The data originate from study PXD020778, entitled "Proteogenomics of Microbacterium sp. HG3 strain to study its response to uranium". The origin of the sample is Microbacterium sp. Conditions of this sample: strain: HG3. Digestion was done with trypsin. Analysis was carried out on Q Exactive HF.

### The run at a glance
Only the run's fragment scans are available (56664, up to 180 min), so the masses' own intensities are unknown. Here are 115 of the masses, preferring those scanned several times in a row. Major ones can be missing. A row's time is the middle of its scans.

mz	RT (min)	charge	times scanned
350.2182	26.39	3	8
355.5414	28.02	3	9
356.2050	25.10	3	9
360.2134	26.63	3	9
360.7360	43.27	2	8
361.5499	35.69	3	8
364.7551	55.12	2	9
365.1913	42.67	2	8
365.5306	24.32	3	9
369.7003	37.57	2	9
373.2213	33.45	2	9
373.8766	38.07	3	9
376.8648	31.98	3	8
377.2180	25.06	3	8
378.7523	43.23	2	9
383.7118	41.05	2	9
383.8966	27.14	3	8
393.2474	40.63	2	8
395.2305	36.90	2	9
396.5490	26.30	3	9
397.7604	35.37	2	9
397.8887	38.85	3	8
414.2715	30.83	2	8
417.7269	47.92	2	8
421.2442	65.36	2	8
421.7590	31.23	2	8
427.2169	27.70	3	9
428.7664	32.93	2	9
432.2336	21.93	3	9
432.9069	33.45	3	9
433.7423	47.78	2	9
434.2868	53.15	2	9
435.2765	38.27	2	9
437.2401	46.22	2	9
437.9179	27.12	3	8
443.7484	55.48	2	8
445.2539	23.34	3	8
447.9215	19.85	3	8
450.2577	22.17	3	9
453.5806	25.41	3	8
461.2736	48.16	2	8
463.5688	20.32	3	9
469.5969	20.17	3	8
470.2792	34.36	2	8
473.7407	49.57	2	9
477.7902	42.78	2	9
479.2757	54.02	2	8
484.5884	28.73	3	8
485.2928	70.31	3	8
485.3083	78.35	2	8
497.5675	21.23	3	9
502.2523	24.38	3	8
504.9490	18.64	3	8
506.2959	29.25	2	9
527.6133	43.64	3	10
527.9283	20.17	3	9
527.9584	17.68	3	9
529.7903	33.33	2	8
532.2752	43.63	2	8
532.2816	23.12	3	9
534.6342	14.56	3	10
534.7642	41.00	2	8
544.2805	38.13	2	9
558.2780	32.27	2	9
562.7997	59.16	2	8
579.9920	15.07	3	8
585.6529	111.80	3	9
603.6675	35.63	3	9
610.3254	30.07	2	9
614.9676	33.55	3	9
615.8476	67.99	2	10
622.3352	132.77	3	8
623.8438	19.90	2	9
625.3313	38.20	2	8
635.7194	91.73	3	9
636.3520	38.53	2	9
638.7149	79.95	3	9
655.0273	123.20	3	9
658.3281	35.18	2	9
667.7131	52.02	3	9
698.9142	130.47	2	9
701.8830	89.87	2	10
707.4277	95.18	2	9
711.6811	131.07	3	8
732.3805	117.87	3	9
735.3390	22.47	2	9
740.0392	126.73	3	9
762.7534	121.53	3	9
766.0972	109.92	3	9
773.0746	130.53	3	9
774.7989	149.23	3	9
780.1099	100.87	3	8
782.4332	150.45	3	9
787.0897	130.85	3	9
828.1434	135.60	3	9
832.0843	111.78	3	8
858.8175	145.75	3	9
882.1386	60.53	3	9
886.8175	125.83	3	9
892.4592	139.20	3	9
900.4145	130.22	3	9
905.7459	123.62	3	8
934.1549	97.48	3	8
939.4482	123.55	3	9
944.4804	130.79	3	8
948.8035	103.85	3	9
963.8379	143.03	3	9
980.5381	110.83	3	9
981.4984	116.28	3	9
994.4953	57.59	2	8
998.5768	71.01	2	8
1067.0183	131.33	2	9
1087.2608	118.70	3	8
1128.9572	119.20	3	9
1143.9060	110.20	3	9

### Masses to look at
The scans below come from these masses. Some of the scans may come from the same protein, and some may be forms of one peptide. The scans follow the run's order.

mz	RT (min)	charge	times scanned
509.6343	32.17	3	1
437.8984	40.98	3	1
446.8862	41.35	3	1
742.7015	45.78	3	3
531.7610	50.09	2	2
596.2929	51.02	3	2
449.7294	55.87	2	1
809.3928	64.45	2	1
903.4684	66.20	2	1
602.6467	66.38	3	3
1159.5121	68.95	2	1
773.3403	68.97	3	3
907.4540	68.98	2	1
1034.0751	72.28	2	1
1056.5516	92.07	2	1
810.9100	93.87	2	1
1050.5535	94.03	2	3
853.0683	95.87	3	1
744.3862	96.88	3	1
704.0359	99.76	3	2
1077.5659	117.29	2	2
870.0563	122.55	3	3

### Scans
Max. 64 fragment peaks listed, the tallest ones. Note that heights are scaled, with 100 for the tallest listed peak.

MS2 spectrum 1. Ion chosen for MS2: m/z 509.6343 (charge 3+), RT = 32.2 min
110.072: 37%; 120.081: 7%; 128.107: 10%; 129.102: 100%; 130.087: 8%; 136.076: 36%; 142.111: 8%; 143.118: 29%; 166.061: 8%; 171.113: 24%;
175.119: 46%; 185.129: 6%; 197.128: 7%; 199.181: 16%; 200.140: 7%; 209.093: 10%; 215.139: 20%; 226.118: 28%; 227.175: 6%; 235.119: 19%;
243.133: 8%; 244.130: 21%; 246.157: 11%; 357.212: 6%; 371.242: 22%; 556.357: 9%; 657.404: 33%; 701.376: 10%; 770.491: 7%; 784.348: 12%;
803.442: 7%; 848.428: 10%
First choice: DKILESALTGKPVR (confidence 0.50) / DKILESAITGKPVR (confidence 0.50)
Protein: DUF3039 domain-containing protein (NS220_15740, A0A147ETE1, Microbacterium testaceum)
Labelled peaks (top candidate): 175.119 -> y1, 657.404 -> y6, 226.118 -> b2-H2O, 371.242 -> y3, 244.130 -> b2, 556.357 -> y5, 770.491 -> y7, 357.212 -> b3

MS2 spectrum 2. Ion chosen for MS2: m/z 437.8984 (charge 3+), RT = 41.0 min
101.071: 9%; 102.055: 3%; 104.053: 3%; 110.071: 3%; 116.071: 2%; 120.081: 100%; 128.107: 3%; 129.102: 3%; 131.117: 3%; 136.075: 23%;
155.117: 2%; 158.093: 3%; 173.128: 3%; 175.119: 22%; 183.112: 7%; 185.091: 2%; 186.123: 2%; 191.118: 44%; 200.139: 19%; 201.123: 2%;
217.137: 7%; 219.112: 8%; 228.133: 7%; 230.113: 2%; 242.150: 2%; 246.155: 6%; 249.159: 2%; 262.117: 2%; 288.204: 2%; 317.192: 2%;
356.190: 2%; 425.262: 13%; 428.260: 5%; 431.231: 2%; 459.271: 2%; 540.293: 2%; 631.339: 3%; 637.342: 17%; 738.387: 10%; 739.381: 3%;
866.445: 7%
First choice: AFNLQTPDHLR (confidence 0.99)
Labelled peaks: 120.081 -> imm(F), 191.118 -> a2, 175.119 -> y1, 200.139 -> NL-CO internal, 637.342 -> y5, 425.262 -> y3, 738.387 -> y6, 101.071 -> imm(Q), 219.112 -> b2, 228.133 -> NL internal, 866.445 -> y7, 158.093 -> y1-NH3, 110.071 -> imm(H), 262.117 -> FN internal, 242.150 -> LQ internal, 288.204 -> y2, 356.190 -> NLQ internal, 230.113 -> QT internal, 540.293 -> y4

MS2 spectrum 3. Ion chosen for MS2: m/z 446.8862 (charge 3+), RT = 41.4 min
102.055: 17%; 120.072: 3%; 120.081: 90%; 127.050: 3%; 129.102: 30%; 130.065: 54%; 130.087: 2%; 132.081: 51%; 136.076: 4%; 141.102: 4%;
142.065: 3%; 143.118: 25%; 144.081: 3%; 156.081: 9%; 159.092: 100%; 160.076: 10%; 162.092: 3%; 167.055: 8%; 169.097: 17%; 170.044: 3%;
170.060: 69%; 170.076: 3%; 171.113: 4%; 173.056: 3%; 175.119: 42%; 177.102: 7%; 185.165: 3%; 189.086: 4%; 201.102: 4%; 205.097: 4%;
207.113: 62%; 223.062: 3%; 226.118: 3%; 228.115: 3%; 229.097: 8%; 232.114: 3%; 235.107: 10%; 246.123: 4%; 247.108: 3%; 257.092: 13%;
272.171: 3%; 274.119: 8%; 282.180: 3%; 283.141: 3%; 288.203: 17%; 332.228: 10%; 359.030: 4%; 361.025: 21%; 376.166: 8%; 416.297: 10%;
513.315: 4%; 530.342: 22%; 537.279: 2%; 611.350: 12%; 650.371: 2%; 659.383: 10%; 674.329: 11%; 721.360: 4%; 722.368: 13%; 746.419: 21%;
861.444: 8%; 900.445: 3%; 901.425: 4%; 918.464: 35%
First choice: WSFGDSENKLR (confidence 0.99)
Protein: NADP-specific glutamate dehydrogenase (gdhA, A0ACD4B3I3, Microbacterium maritypicum)
Labelled peaks: 159.092 -> imm(W), 120.081 -> imm(F), 207.113 -> SF-CO internal, 175.119 -> y1, 918.464 -> y8, 530.342 -> y4, 746.419 -> y6, 288.203 -> y2, 102.055 -> imm(E), 235.107 -> SF internal, 659.383 -> y5, 416.297 -> y3, 861.444 -> y7, 274.119 -> b2, 177.102 -> FG-CO internal, 205.097 -> FG internal, 513.315 -> y4-NH3, 246.123 -> a2, 173.056 -> GD internal

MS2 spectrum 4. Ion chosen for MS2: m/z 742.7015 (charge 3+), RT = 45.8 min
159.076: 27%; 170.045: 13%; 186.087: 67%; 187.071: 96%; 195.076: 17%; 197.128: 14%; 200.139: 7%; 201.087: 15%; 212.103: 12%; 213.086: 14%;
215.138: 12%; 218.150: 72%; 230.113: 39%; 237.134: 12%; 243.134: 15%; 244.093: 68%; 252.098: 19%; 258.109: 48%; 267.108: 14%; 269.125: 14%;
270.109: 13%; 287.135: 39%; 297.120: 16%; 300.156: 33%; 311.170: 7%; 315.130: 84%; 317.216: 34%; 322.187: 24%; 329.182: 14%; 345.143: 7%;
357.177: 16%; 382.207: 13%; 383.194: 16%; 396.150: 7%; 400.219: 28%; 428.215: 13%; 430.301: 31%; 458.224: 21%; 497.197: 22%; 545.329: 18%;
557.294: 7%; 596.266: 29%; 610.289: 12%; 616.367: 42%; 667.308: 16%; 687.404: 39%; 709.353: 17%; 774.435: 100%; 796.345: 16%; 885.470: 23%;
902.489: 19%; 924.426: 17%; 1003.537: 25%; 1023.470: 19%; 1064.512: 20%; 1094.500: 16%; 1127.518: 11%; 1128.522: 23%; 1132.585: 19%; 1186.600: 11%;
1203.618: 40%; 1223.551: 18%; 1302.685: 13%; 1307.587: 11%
First choice: AGGELTEEHVAETQSAADLVAK (confidence 0.99)
Labelled peaks: 774.435 -> y8, 187.071 -> GE internal, 315.130 -> b4, 218.150 -> y2, 244.093 -> GGE internal, 186.087 -> b3, 258.109 -> AAD internal, 616.367 -> y6, 1203.618 -> y12, 287.135 -> a4, 687.404 -> y7, 230.113 -> TQ internal, 317.216 -> y3, 300.156 -> GEL internal, 430.301 -> y4, 400.219 -> a5, 159.076 -> SA internal, 1003.537 -> y10, 885.470 -> y9-NH3, 497.197 -> TEEH internal, 1023.470 -> b10, 902.489 -> y9, 1132.585 -> y11, 545.329 -> y5, 1223.551 -> b12, 297.120 -> b4-H2O, 1094.500 -> b11, 357.177 -> GGEL internal, 201.087 -> AE internal, 243.134 -> EL internal, 197.128 -> LT-H2O internal, 267.108 -> EH internal, 1302.685 -> y13, 428.215 -> b5, 215.138 -> LT internal, 237.134 -> HV internal, 212.103 -> TQ-H2O internal, 1186.600 -> y12-NH3, 200.139 -> y2-H2O, 396.150 -> EEH internal

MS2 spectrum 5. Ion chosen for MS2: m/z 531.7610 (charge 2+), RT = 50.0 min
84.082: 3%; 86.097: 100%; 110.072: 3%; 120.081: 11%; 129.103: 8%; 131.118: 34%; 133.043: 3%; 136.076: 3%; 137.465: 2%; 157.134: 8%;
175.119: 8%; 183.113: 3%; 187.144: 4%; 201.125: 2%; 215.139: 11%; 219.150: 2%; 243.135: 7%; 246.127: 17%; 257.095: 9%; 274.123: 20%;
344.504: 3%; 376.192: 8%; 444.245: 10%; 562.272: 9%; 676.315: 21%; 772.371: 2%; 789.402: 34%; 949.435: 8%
First choice: LC[+57.0215]LNWSNR (confidence 0.99)
Protein: HSP90 family protein (F6W70_03250, A0AAD3X503, Microbacterium maritypicum)
Labelled peaks: 86.097 -> imm(L/I), 789.402 -> y6, 676.315 -> y5, 274.123 -> b2, 246.127 -> a2, 562.272 -> y4, 376.192 -> y3, 175.119 -> y1, 949.435 -> y7, 133.043 -> imm(C(cam)), 772.371 -> y6-NH3

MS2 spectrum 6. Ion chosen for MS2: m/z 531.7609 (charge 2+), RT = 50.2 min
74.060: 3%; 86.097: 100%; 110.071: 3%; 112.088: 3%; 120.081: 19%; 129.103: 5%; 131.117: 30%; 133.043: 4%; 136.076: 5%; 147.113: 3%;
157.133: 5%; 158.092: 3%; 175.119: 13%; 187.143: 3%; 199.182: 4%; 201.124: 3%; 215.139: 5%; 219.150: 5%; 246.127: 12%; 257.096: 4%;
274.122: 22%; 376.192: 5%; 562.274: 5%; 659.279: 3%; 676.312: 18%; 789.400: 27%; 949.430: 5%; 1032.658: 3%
Same precursor as scan 5 and at about the same time. Shared peaks include that scan's b2, y1, y3, y4, y5, y6 and y7.
First choice: LC[+57.0215]LNWSNR (confidence 0.99)
Protein: HSP90 family protein (F6W70_03250, A0AAD3X503, Microbacterium maritypicum)
Labelled peaks: 86.097 -> imm(L/I), 789.400 -> y6, 274.122 -> b2, 676.312 -> y5, 175.119 -> y1, 246.127 -> a2, 949.430 -> y7, 562.274 -> y4, 376.192 -> y3, 133.043 -> imm(C(cam)), 112.088 -> imm(R-NH3), 158.092 -> y1-NH3

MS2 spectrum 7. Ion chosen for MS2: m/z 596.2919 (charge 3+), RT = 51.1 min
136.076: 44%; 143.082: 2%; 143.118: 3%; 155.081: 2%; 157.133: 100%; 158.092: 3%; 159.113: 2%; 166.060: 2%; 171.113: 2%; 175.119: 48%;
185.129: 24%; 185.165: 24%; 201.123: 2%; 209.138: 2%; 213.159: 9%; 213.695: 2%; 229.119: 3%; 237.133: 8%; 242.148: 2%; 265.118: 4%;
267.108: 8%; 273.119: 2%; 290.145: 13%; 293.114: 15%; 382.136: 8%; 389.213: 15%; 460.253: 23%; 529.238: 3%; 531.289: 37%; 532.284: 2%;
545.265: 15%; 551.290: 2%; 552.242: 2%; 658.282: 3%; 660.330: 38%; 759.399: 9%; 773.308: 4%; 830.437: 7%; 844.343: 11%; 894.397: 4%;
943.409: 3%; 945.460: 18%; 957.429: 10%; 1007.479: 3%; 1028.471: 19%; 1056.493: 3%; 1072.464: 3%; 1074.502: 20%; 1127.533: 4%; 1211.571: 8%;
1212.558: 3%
First choice: ALYEVHEDAVEAAVDR (confidence 0.99)
Labelled peaks: 157.133 -> a2, 175.119 -> y1, 136.076 -> imm(Y), 660.330 -> y6, 531.289 -> y5, 185.129 -> b2, 460.253 -> y4, 1074.502 -> y10, 1028.471 -> b9, 945.460 -> y9, 293.114 -> YE internal, 389.213 -> y3, 290.145 -> y2, 957.429 -> b8, 759.399 -> y7, 1211.571 -> y11, 237.133 -> VH internal, 382.136 -> HED internal, 267.108 -> HE internal, 830.437 -> y8, 1127.533 -> b10, 265.118 -> YE-CO internal, 158.092 -> y1-NH3, 229.119 -> EV internal, 143.118 -> AV-CO internal, 529.238 -> y10-NH3^2+, 1056.493 -> y10-H2O, 273.119 -> y2-NH3, 209.138 -> VH-CO internal, 201.123 -> EV-CO internal, 242.148 -> AAV internal, 143.082 -> AA internal, 171.113 -> AV internal

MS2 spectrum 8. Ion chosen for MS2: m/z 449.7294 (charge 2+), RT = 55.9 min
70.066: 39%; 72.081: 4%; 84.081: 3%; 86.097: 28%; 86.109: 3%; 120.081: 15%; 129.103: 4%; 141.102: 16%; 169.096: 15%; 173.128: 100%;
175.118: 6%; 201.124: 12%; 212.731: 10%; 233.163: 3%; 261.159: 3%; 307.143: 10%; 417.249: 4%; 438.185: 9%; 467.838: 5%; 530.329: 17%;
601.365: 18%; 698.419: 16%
First choice: SIFLMC[+57.0215]K (confidence 0.40)
Protein: Glucose 1-dehydrogenase (NMQ05_01415, A0ACD4B741, Microbacterium maritypicum), if the peptide is right
Labelled peaks: 173.128 -> a2, 86.097 -> imm(L/I), 120.081 -> imm(F), 201.124 -> b2, 307.143 -> y2, 438.185 -> y3, 129.103 -> y1-H2O, 261.159 -> IF internal, 233.163 -> IF-CO internal, 84.081 -> imm(K-NH3)

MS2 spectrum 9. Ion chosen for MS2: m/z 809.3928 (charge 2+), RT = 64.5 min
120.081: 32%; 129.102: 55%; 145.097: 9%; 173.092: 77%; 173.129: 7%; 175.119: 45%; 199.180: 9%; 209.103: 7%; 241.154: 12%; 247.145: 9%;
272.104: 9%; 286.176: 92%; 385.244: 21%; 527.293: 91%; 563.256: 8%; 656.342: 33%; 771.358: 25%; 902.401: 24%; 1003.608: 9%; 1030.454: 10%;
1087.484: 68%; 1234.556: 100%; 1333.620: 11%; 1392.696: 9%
First choice: unidentified
A peptide near this m/z would explain some peaks: TALVFGQMDEPPGTR, 2+, precursor 809.90. Ions: 173.092 -> b2, 175.119 -> y1, 286.176 -> b3, 385.244 -> b4, 527.293 -> y5, 771.358 -> y7, 902.401 -> y8, 1087.484 -> y10, 1234.556 -> y11, 1333.620 -> y12

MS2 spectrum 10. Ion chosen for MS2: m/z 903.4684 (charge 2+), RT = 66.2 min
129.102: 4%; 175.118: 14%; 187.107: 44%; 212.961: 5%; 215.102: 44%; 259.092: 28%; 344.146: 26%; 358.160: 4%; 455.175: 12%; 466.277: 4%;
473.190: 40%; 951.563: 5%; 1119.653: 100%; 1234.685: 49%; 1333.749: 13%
First choice: DVEEVDPASTLALYKR (confidence 0.99)
Labelled peaks: 1119.653 -> y10, 1234.685 -> y11, 187.107 -> a2, 215.102 -> b2, 473.190 -> b4, 259.092 -> EE internal, 344.146 -> b3, 175.118 -> y1, 1333.749 -> y12, 455.175 -> b4-H2O, 951.563 -> y8, 466.277 -> y3, 358.160 -> VEE internal

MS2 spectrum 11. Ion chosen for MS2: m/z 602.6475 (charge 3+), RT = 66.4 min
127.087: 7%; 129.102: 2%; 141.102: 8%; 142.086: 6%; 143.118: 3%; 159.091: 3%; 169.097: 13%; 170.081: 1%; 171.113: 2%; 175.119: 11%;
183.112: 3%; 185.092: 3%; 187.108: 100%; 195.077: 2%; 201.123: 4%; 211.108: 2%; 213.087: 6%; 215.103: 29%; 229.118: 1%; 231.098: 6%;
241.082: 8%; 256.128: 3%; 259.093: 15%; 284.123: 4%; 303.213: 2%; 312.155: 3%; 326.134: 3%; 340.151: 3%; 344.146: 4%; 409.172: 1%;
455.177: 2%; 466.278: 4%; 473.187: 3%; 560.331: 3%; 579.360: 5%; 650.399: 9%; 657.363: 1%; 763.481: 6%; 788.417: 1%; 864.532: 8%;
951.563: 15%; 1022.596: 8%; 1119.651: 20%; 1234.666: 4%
Same neutral mass as scan 10, in a different charge state and at about the same time. The peaks in common include that scan's b2, b3, b4, y1, y3, y8, y10 and y11.
First choice: DVEEVDPASTLALYKR (confidence 0.99)
Labelled peaks: 187.108 -> a2, 215.103 -> b2, 1119.651 -> y10, 951.563 -> y8, 259.093 -> EE internal, 169.097 -> PA internal, 175.119 -> y1, 650.399 -> y5, 241.082 -> EE-H2O internal, 864.532 -> y7, 141.102 -> PA-CO internal, 1022.596 -> y9, 763.481 -> y6, 231.098 -> EE-CO internal, 213.087 -> DP internal, 579.360 -> y4, 344.146 -> b3, 466.278 -> y3, 1234.666 -> y11, 201.123 -> VE-CO internal, 284.123 -> DPA internal, 256.128 -> PAS internal, 185.092 -> DP-CO internal, 312.155 -> VDP internal, 473.187 -> b4, 326.134 -> b3-H2O, 560.331 -> y10^2+, 455.177 -> b4-H2O, 211.108 -> VE-H2O internal, 303.213 -> y2, 229.118 -> VE internal

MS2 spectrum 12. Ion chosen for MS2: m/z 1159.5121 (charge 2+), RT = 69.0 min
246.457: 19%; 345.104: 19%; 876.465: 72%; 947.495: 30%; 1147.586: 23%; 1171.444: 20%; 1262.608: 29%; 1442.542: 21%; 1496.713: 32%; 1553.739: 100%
First choice: NDDYAWGPHDAEAPNFETLR (confidence 0.90)
Labelled peaks: 1553.739 -> y14, 876.465 -> y7, 1496.713 -> y13, 947.495 -> y8, 1262.608 -> y11, 1147.586 -> y10, 1442.542 -> b13, 1171.444 -> b10, 345.104 -> b3

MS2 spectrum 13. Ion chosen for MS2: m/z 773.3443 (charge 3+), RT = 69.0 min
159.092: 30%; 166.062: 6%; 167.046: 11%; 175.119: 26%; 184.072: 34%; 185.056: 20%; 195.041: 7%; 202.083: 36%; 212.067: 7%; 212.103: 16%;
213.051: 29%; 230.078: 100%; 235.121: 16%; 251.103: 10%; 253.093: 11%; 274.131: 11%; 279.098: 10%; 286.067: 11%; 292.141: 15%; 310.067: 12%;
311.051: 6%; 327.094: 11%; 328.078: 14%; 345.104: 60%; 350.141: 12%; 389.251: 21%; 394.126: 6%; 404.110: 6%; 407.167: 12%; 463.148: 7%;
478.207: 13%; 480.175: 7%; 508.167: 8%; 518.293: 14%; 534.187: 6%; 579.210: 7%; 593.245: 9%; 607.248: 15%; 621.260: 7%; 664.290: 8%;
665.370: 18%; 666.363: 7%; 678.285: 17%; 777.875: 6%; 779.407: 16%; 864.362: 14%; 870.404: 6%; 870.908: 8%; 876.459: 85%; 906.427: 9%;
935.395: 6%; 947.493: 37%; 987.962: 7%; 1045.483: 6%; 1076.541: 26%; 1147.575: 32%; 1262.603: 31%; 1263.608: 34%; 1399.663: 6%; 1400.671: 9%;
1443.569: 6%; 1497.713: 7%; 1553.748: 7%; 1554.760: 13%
The same neutral mass as scan 12, in a different charge state and at about the same time. The peaks in common include that scan's b3, y7, y8, y10, y11 and y14.
First choice: NDDYAWGPHDAEAPNFETLR (confidence 0.99)
Labelled peaks: 230.078 -> b2, 876.459 -> y7, 345.104 -> b3, 947.493 -> y8, 202.083 -> a2, 1263.608 -> y11 13C, 1147.575 -> y10, 1262.603 -> y11, 159.092 -> imm(W), 213.051 -> b2-NH3, 175.119 -> y1, 1076.541 -> y9, 389.251 -> y3, 665.370 -> y5, 212.103 -> PN internal, 235.121 -> PH internal, 779.407 -> y6, 292.141 -> GPH internal, 518.293 -> y4, 328.078 -> b3-NH3, 478.207 -> YAWG internal, 1554.760 -> y14 13C, 407.167 -> GPHD internal, 253.093 -> HD internal, 327.094 -> b3-H2O, 251.103 -> DY-CO internal, 279.098 -> DY internal, 1400.671 -> y12 13C, 508.167 -> b4, 870.908 -> y15^2+ 13C, 1553.748 -> y14, 212.067 -> b2-H2O, 480.175 -> a4, 621.260 -> PHDAEA internal, 579.210 -> b5, 1399.663 -> y12, 394.126 -> DDY internal, 870.404 -> y15^2+

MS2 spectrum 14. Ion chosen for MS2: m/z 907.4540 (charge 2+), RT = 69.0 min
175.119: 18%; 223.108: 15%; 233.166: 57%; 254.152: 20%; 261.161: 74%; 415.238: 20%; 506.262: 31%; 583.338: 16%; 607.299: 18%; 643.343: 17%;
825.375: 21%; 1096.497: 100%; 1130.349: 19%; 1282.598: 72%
First choice: FLATVSVGDVSMTGAGSSK (confidence 0.90)
Labelled peaks: 1096.497 -> y12, 261.161 -> b2, 1282.598 -> y14, 233.166 -> a2, 506.262 -> y6, 825.375 -> y9, 415.238 -> b4-H2O, 607.299 -> y7

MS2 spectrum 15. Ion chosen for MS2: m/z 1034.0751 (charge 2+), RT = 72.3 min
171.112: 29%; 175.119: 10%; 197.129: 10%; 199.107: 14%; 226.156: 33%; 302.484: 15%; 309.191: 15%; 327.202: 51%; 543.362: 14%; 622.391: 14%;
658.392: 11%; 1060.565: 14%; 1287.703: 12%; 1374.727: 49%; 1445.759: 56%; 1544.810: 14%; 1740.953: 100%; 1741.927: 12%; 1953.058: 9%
First choice: TPKPVVASGGISSLDDIAALR (confidence 0.99)
Protein: 1-(5-phosphoribosyl)-5-[(5-phosphoribosylamino)methylideneamino] imidazole-4-carboxamide isomerase (hisA, A0A4Y4B3E9, Microbacterium maritypicum)
Labelled peaks: 1740.953 -> y18, 1445.759 -> y15, 327.202 -> b3, 1374.727 -> y14, 226.156 -> PK internal, 171.112 -> a2, 309.191 -> b3-H2O, 1060.565 -> y10, 199.107 -> b2, 1544.810 -> y16, 543.362 -> y5, 622.391 -> b6, 1287.703 -> y13, 658.392 -> y6, 197.129 -> PV internal, 175.119 -> y1

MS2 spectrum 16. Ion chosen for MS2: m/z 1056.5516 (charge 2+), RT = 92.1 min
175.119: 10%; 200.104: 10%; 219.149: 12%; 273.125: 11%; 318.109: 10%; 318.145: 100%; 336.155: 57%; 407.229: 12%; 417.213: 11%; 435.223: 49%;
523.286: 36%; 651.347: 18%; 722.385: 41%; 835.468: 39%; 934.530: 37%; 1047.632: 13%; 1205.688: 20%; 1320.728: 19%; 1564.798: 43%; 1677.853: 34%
First choice: STFVLDEDGTIVLAQYNVK (confidence 0.99)
Labelled peaks: 318.145 -> b3-H2O, 336.155 -> b3, 435.223 -> b4, 1564.798 -> y14, 722.385 -> y6, 835.468 -> y7, 934.530 -> y8, 523.286 -> y4, 1677.853 -> y15, 1205.688 -> y11, 1320.728 -> y12, 651.347 -> y5, 1047.632 -> y9, 407.229 -> a4, 417.213 -> b4-H2O, 200.104 -> AQ internal

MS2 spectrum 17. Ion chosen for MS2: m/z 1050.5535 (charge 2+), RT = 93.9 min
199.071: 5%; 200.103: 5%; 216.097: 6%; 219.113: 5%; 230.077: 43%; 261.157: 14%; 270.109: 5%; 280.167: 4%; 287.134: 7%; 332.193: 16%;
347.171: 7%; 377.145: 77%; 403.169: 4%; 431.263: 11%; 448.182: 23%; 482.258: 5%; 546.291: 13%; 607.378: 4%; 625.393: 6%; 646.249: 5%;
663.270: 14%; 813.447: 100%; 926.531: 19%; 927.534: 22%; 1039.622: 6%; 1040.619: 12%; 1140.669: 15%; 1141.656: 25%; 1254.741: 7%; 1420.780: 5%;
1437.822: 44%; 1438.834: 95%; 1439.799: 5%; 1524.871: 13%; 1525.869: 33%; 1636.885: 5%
First choice: NDFAQSPSLTLLPAVDVAGGK (confidence 0.99)
Protein: 1-(5-phosphoribosyl)-5-[(5-phosphoribosylamino)methylideneamino] imidazole-4-carboxamide isomerase (hisA, A0A4Y4B3E9, Microbacterium maritypicum)
Labelled peaks: 813.447 -> y9, 377.145 -> b3, 1437.822 -> y15, 230.077 -> b2, 448.182 -> b4, 927.534 -> y10 13C, 926.531 -> y10, 332.193 -> y4, 1140.669 -> y12, 663.270 -> b6, 261.157 -> y3, 546.291 -> y6, 1524.871 -> y16, 431.263 -> y5, 287.134 -> AQS internal, 347.171 -> FAQ internal, 1039.622 -> y11, 625.393 -> PSLTLL internal, 216.097 -> QS internal, 219.113 -> FA internal, 482.258 -> PAVDV internal, 200.103 -> AQ internal, 646.249 -> b6-NH3, 1420.780 -> y15-NH3

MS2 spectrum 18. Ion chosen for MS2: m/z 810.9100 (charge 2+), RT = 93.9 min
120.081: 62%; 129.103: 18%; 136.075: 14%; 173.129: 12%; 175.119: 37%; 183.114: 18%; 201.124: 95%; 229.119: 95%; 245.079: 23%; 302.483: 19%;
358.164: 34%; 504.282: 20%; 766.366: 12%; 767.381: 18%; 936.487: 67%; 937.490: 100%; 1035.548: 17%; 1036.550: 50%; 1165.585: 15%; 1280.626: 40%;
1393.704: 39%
First choice: EVLDEVGLFDESIR (confidence 0.90)
Protein: Glycosyltransferase family 2 protein (PWF71_10840, A0AAJ5SHZ4, Microbacterium maritypicum)
Labelled peaks: 201.124 -> a2, 229.119 -> b2, 936.487 -> y8, 120.081 -> imm(F), 175.119 -> y1, 358.164 -> LDE internal, 245.079 -> DE internal, 504.282 -> y4, 1035.548 -> y9, 766.366 -> y6

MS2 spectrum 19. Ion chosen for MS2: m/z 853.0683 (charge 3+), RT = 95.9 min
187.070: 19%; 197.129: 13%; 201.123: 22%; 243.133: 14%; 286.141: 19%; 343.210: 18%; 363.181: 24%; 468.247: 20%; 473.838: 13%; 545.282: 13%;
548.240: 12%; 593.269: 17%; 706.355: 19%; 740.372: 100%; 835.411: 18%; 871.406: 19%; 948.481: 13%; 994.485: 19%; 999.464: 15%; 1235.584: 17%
First choice: SESMLQPPYYLTM[+15.9949]QMPGQDAPR with an M+1 precursor (confidence 0.50) / SESM[+15.9949]LQPPYYLTMQMPGQDAPR with an M+1 precursor (confidence 0.05)
Labelled peaks (top candidate): 740.372 -> y7, 871.406 -> y8, 343.210 -> y3, 999.464 -> y9, 548.240 -> b5

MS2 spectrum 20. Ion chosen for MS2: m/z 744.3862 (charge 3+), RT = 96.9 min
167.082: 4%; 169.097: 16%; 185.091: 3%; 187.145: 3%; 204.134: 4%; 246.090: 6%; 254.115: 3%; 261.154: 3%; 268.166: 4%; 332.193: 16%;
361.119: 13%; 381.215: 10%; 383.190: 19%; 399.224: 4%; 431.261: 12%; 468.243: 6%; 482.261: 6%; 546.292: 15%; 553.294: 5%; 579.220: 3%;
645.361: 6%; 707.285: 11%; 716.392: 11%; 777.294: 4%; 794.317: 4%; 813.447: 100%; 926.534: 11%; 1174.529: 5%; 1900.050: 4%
Compared with scan 17, the neutral mass is about 131.04 Da heavier. Shared peaks include that scan's y3, y4, y5, y6, y9 and y10. Moved by the same mass: scan 17's b2 to 361.119 (b3 here), b4 to 579.220 (b5 here), b6 to 794.317 (b7 here).
First choice: MNDFAQSPSLTLLPAVDVAGGK (confidence 0.99)
Protein: 1-(5-phosphoribosyl)-5-[(5-phosphoribosylamino)methylideneamino] imidazole-4-carboxamide isomerase (hisA, A0A4Y4B3E9, Microbacterium maritypicum)
Labelled peaks: 813.447 -> y9, 383.190 -> PAVD internal, 169.097 -> PA internal, 332.193 -> y4, 546.292 -> y6, 361.119 -> b3, 431.261 -> y5, 926.534 -> y10, 716.392 -> y8, 707.285 -> b6, 645.361 -> y7, 246.090 -> b2, 482.261 -> PAVDV internal, 1174.529 -> b11-H2O, 268.166 -> PAV internal, 794.317 -> b7, 777.294 -> b7-NH3, 167.082 -> SP-H2O internal, 204.134 -> y2, 399.224 -> PSLT internal, 261.154 -> y3, 579.220 -> b5, 185.091 -> SP internal

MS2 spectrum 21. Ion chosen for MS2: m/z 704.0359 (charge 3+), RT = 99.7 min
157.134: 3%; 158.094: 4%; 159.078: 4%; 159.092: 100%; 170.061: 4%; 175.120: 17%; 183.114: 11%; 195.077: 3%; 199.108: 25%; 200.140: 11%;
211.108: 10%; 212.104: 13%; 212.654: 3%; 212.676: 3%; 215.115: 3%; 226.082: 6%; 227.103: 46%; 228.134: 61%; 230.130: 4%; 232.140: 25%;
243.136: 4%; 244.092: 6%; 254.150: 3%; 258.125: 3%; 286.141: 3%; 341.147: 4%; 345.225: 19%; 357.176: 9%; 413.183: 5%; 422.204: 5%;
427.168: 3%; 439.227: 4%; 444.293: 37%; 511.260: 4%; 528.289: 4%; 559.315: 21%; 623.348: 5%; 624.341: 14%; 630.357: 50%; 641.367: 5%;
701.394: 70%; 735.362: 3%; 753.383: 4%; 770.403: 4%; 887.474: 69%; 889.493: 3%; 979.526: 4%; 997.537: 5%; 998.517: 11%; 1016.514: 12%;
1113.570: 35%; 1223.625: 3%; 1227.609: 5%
First choice: INLGTAALENPEWAADVIGR (confidence 0.99)
Protein: 1-(5-phosphoribosyl)-5-[(5-phosphoribosylamino)methylideneamino] imidazole-4-carboxamide isomerase (hisA, A0A4Y4B3E9, Microbacterium maritypicum)
Labelled peaks: 159.092 -> imm(W), 701.394 -> y7, 887.474 -> y8, 228.134 -> b2, 630.357 -> y6, 227.103 -> PE internal, 444.293 -> y4, 1113.570 -> y10, 199.108 -> PE-CO internal, 232.140 -> y2, 559.315 -> y5, 345.225 -> y3, 175.120 -> y1, 624.341 -> b7-NH3, 212.104 -> NP internal, 1016.514 -> y9, 200.140 -> a2, 211.108 -> b2-NH3, 357.176 -> LEN internal, 226.082 -> EN-H2O internal, 244.092 -> EN internal, 413.183 -> PEW internal, 1227.609 -> y11, 641.367 -> b7, 623.348 -> b7-H2O, 997.537 -> b10, 243.136 -> LE internal, 230.130 -> WA-CO internal, 979.526 -> b10-H2O, 341.147 -> ENP internal, 159.078 -> GT internal, 158.094 -> y1-NH3, 1223.625 -> b12, 215.115 -> y2-NH3, 286.141 -> ADV internal, 258.125 -> WA internal

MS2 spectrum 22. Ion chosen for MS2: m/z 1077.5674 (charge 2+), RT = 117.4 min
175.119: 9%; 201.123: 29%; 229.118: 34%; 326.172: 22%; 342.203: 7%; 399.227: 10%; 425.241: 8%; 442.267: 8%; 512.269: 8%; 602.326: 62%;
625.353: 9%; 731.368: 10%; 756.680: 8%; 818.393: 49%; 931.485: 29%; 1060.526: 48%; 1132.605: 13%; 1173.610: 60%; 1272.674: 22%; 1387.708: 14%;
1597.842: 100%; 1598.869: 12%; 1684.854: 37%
First choice: DLLGASPLDVIELSEPATGTR (confidence 0.99)
Protein: HSP90 family protein (F6W70_03250, A0AAD3X503, Microbacterium maritypicum)
Labelled peaks: 1597.842 -> y15, 602.326 -> y6, 1173.610 -> y11, 818.393 -> y8, 1060.526 -> y10, 229.118 -> b2, 201.123 -> a2, 931.485 -> y9, 326.172 -> PLD internal, 1272.674 -> y12, 1387.708 -> y13, 399.227 -> b4, 731.368 -> y7, 175.119 -> y1, 425.241 -> PLDV internal, 342.203 -> b3

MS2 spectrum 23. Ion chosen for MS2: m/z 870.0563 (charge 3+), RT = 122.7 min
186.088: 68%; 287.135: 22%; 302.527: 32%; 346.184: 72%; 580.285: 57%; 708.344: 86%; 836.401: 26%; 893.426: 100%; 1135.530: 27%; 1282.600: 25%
First choice: GQTADFEDIFAMFNQGQGASFGGGR (confidence 0.90)
Labelled peaks: 893.426 -> y10, 708.344 -> y8, 346.184 -> y4, 186.088 -> b2, 580.285 -> y6, 1135.530 -> y12, 836.401 -> y9, 1282.600 -> y13, 287.135 -> b3

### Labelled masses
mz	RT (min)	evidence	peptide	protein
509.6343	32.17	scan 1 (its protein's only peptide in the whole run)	DKILESALTGKPVR (I or L uncertain)	DUF3039 domain-containing protein (A0A147ETE1) (rests on one peptide)
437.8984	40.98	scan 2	AFNLQTPDHLR	-
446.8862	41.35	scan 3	WSFGDSENKLR	gdhA
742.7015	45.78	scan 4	AGGELTEEHVAETQSAADLVAK	-
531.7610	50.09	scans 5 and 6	LC[+57.0215]LNWSNR	HSP90 family protein (A0AAD3X503)
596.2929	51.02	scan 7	ALYEVHEDAVEAAVDR	-
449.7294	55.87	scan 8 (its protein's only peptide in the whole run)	SIFLMC[+57.0215]K (only a guess)	Glucose 1-dehydrogenase (A0ACD4B741), if the peptide is right (rests on one peptide)
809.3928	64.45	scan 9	unlabelled	-
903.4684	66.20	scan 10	DVEEVDPASTLALYKR	-
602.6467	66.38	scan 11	DVEEVDPASTLALYKR	-
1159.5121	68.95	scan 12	NDDYAWGPHDAEAPNFETLR	-
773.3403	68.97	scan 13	NDDYAWGPHDAEAPNFETLR	-
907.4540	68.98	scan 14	FLATVSVGDVSMTGAGSSK	-
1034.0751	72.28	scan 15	TPKPVVASGGISSLDDIAALR	hisA
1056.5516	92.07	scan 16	STFVLDEDGTIVLAQYNVK	-
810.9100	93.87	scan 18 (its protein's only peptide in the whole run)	EVLDEVGLFDESIR	Glycosyltransferase family 2 protein (A0AAJ5SHZ4) (rests on one peptide)
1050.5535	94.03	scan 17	NDFAQSPSLTLLPAVDVAGGK	hisA
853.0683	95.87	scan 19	SESMLQPPYYLTM[+15.9949]QMPGQDAPR with an M+1 precursor (uncertain)	-
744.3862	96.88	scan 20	MNDFAQSPSLTLLPAVDVAGGK	hisA
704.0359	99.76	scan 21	INLGTAALENPEWAADVIGR	hisA
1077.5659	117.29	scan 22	DLLGASPLDVIELSEPATGTR	HSP90 family protein (A0AAD3X503)
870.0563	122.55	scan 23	GQTADFEDIFAMFNQGQGASFGGGR	-

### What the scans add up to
- Scans 5, 6 and 22: 2 peptides of HSP90 family protein (F6W70_03250, A0AAD3X503, Microbacterium maritypicum). These scans cover residues 232-252 and 541-548 of its 614 residues.
- Scans 15, 17, 20 and 21: 4 peptides of 1-(5-phosphoribosyl)-5-[(5-phosphoribosylamino)methylideneamino] imidazole-4-carboxamide isomerase (hisA, A0A4Y4B3E9, Microbacterium maritypicum). These scans cover residues 1-22, 108-127 and 196-216 of its 248 residues.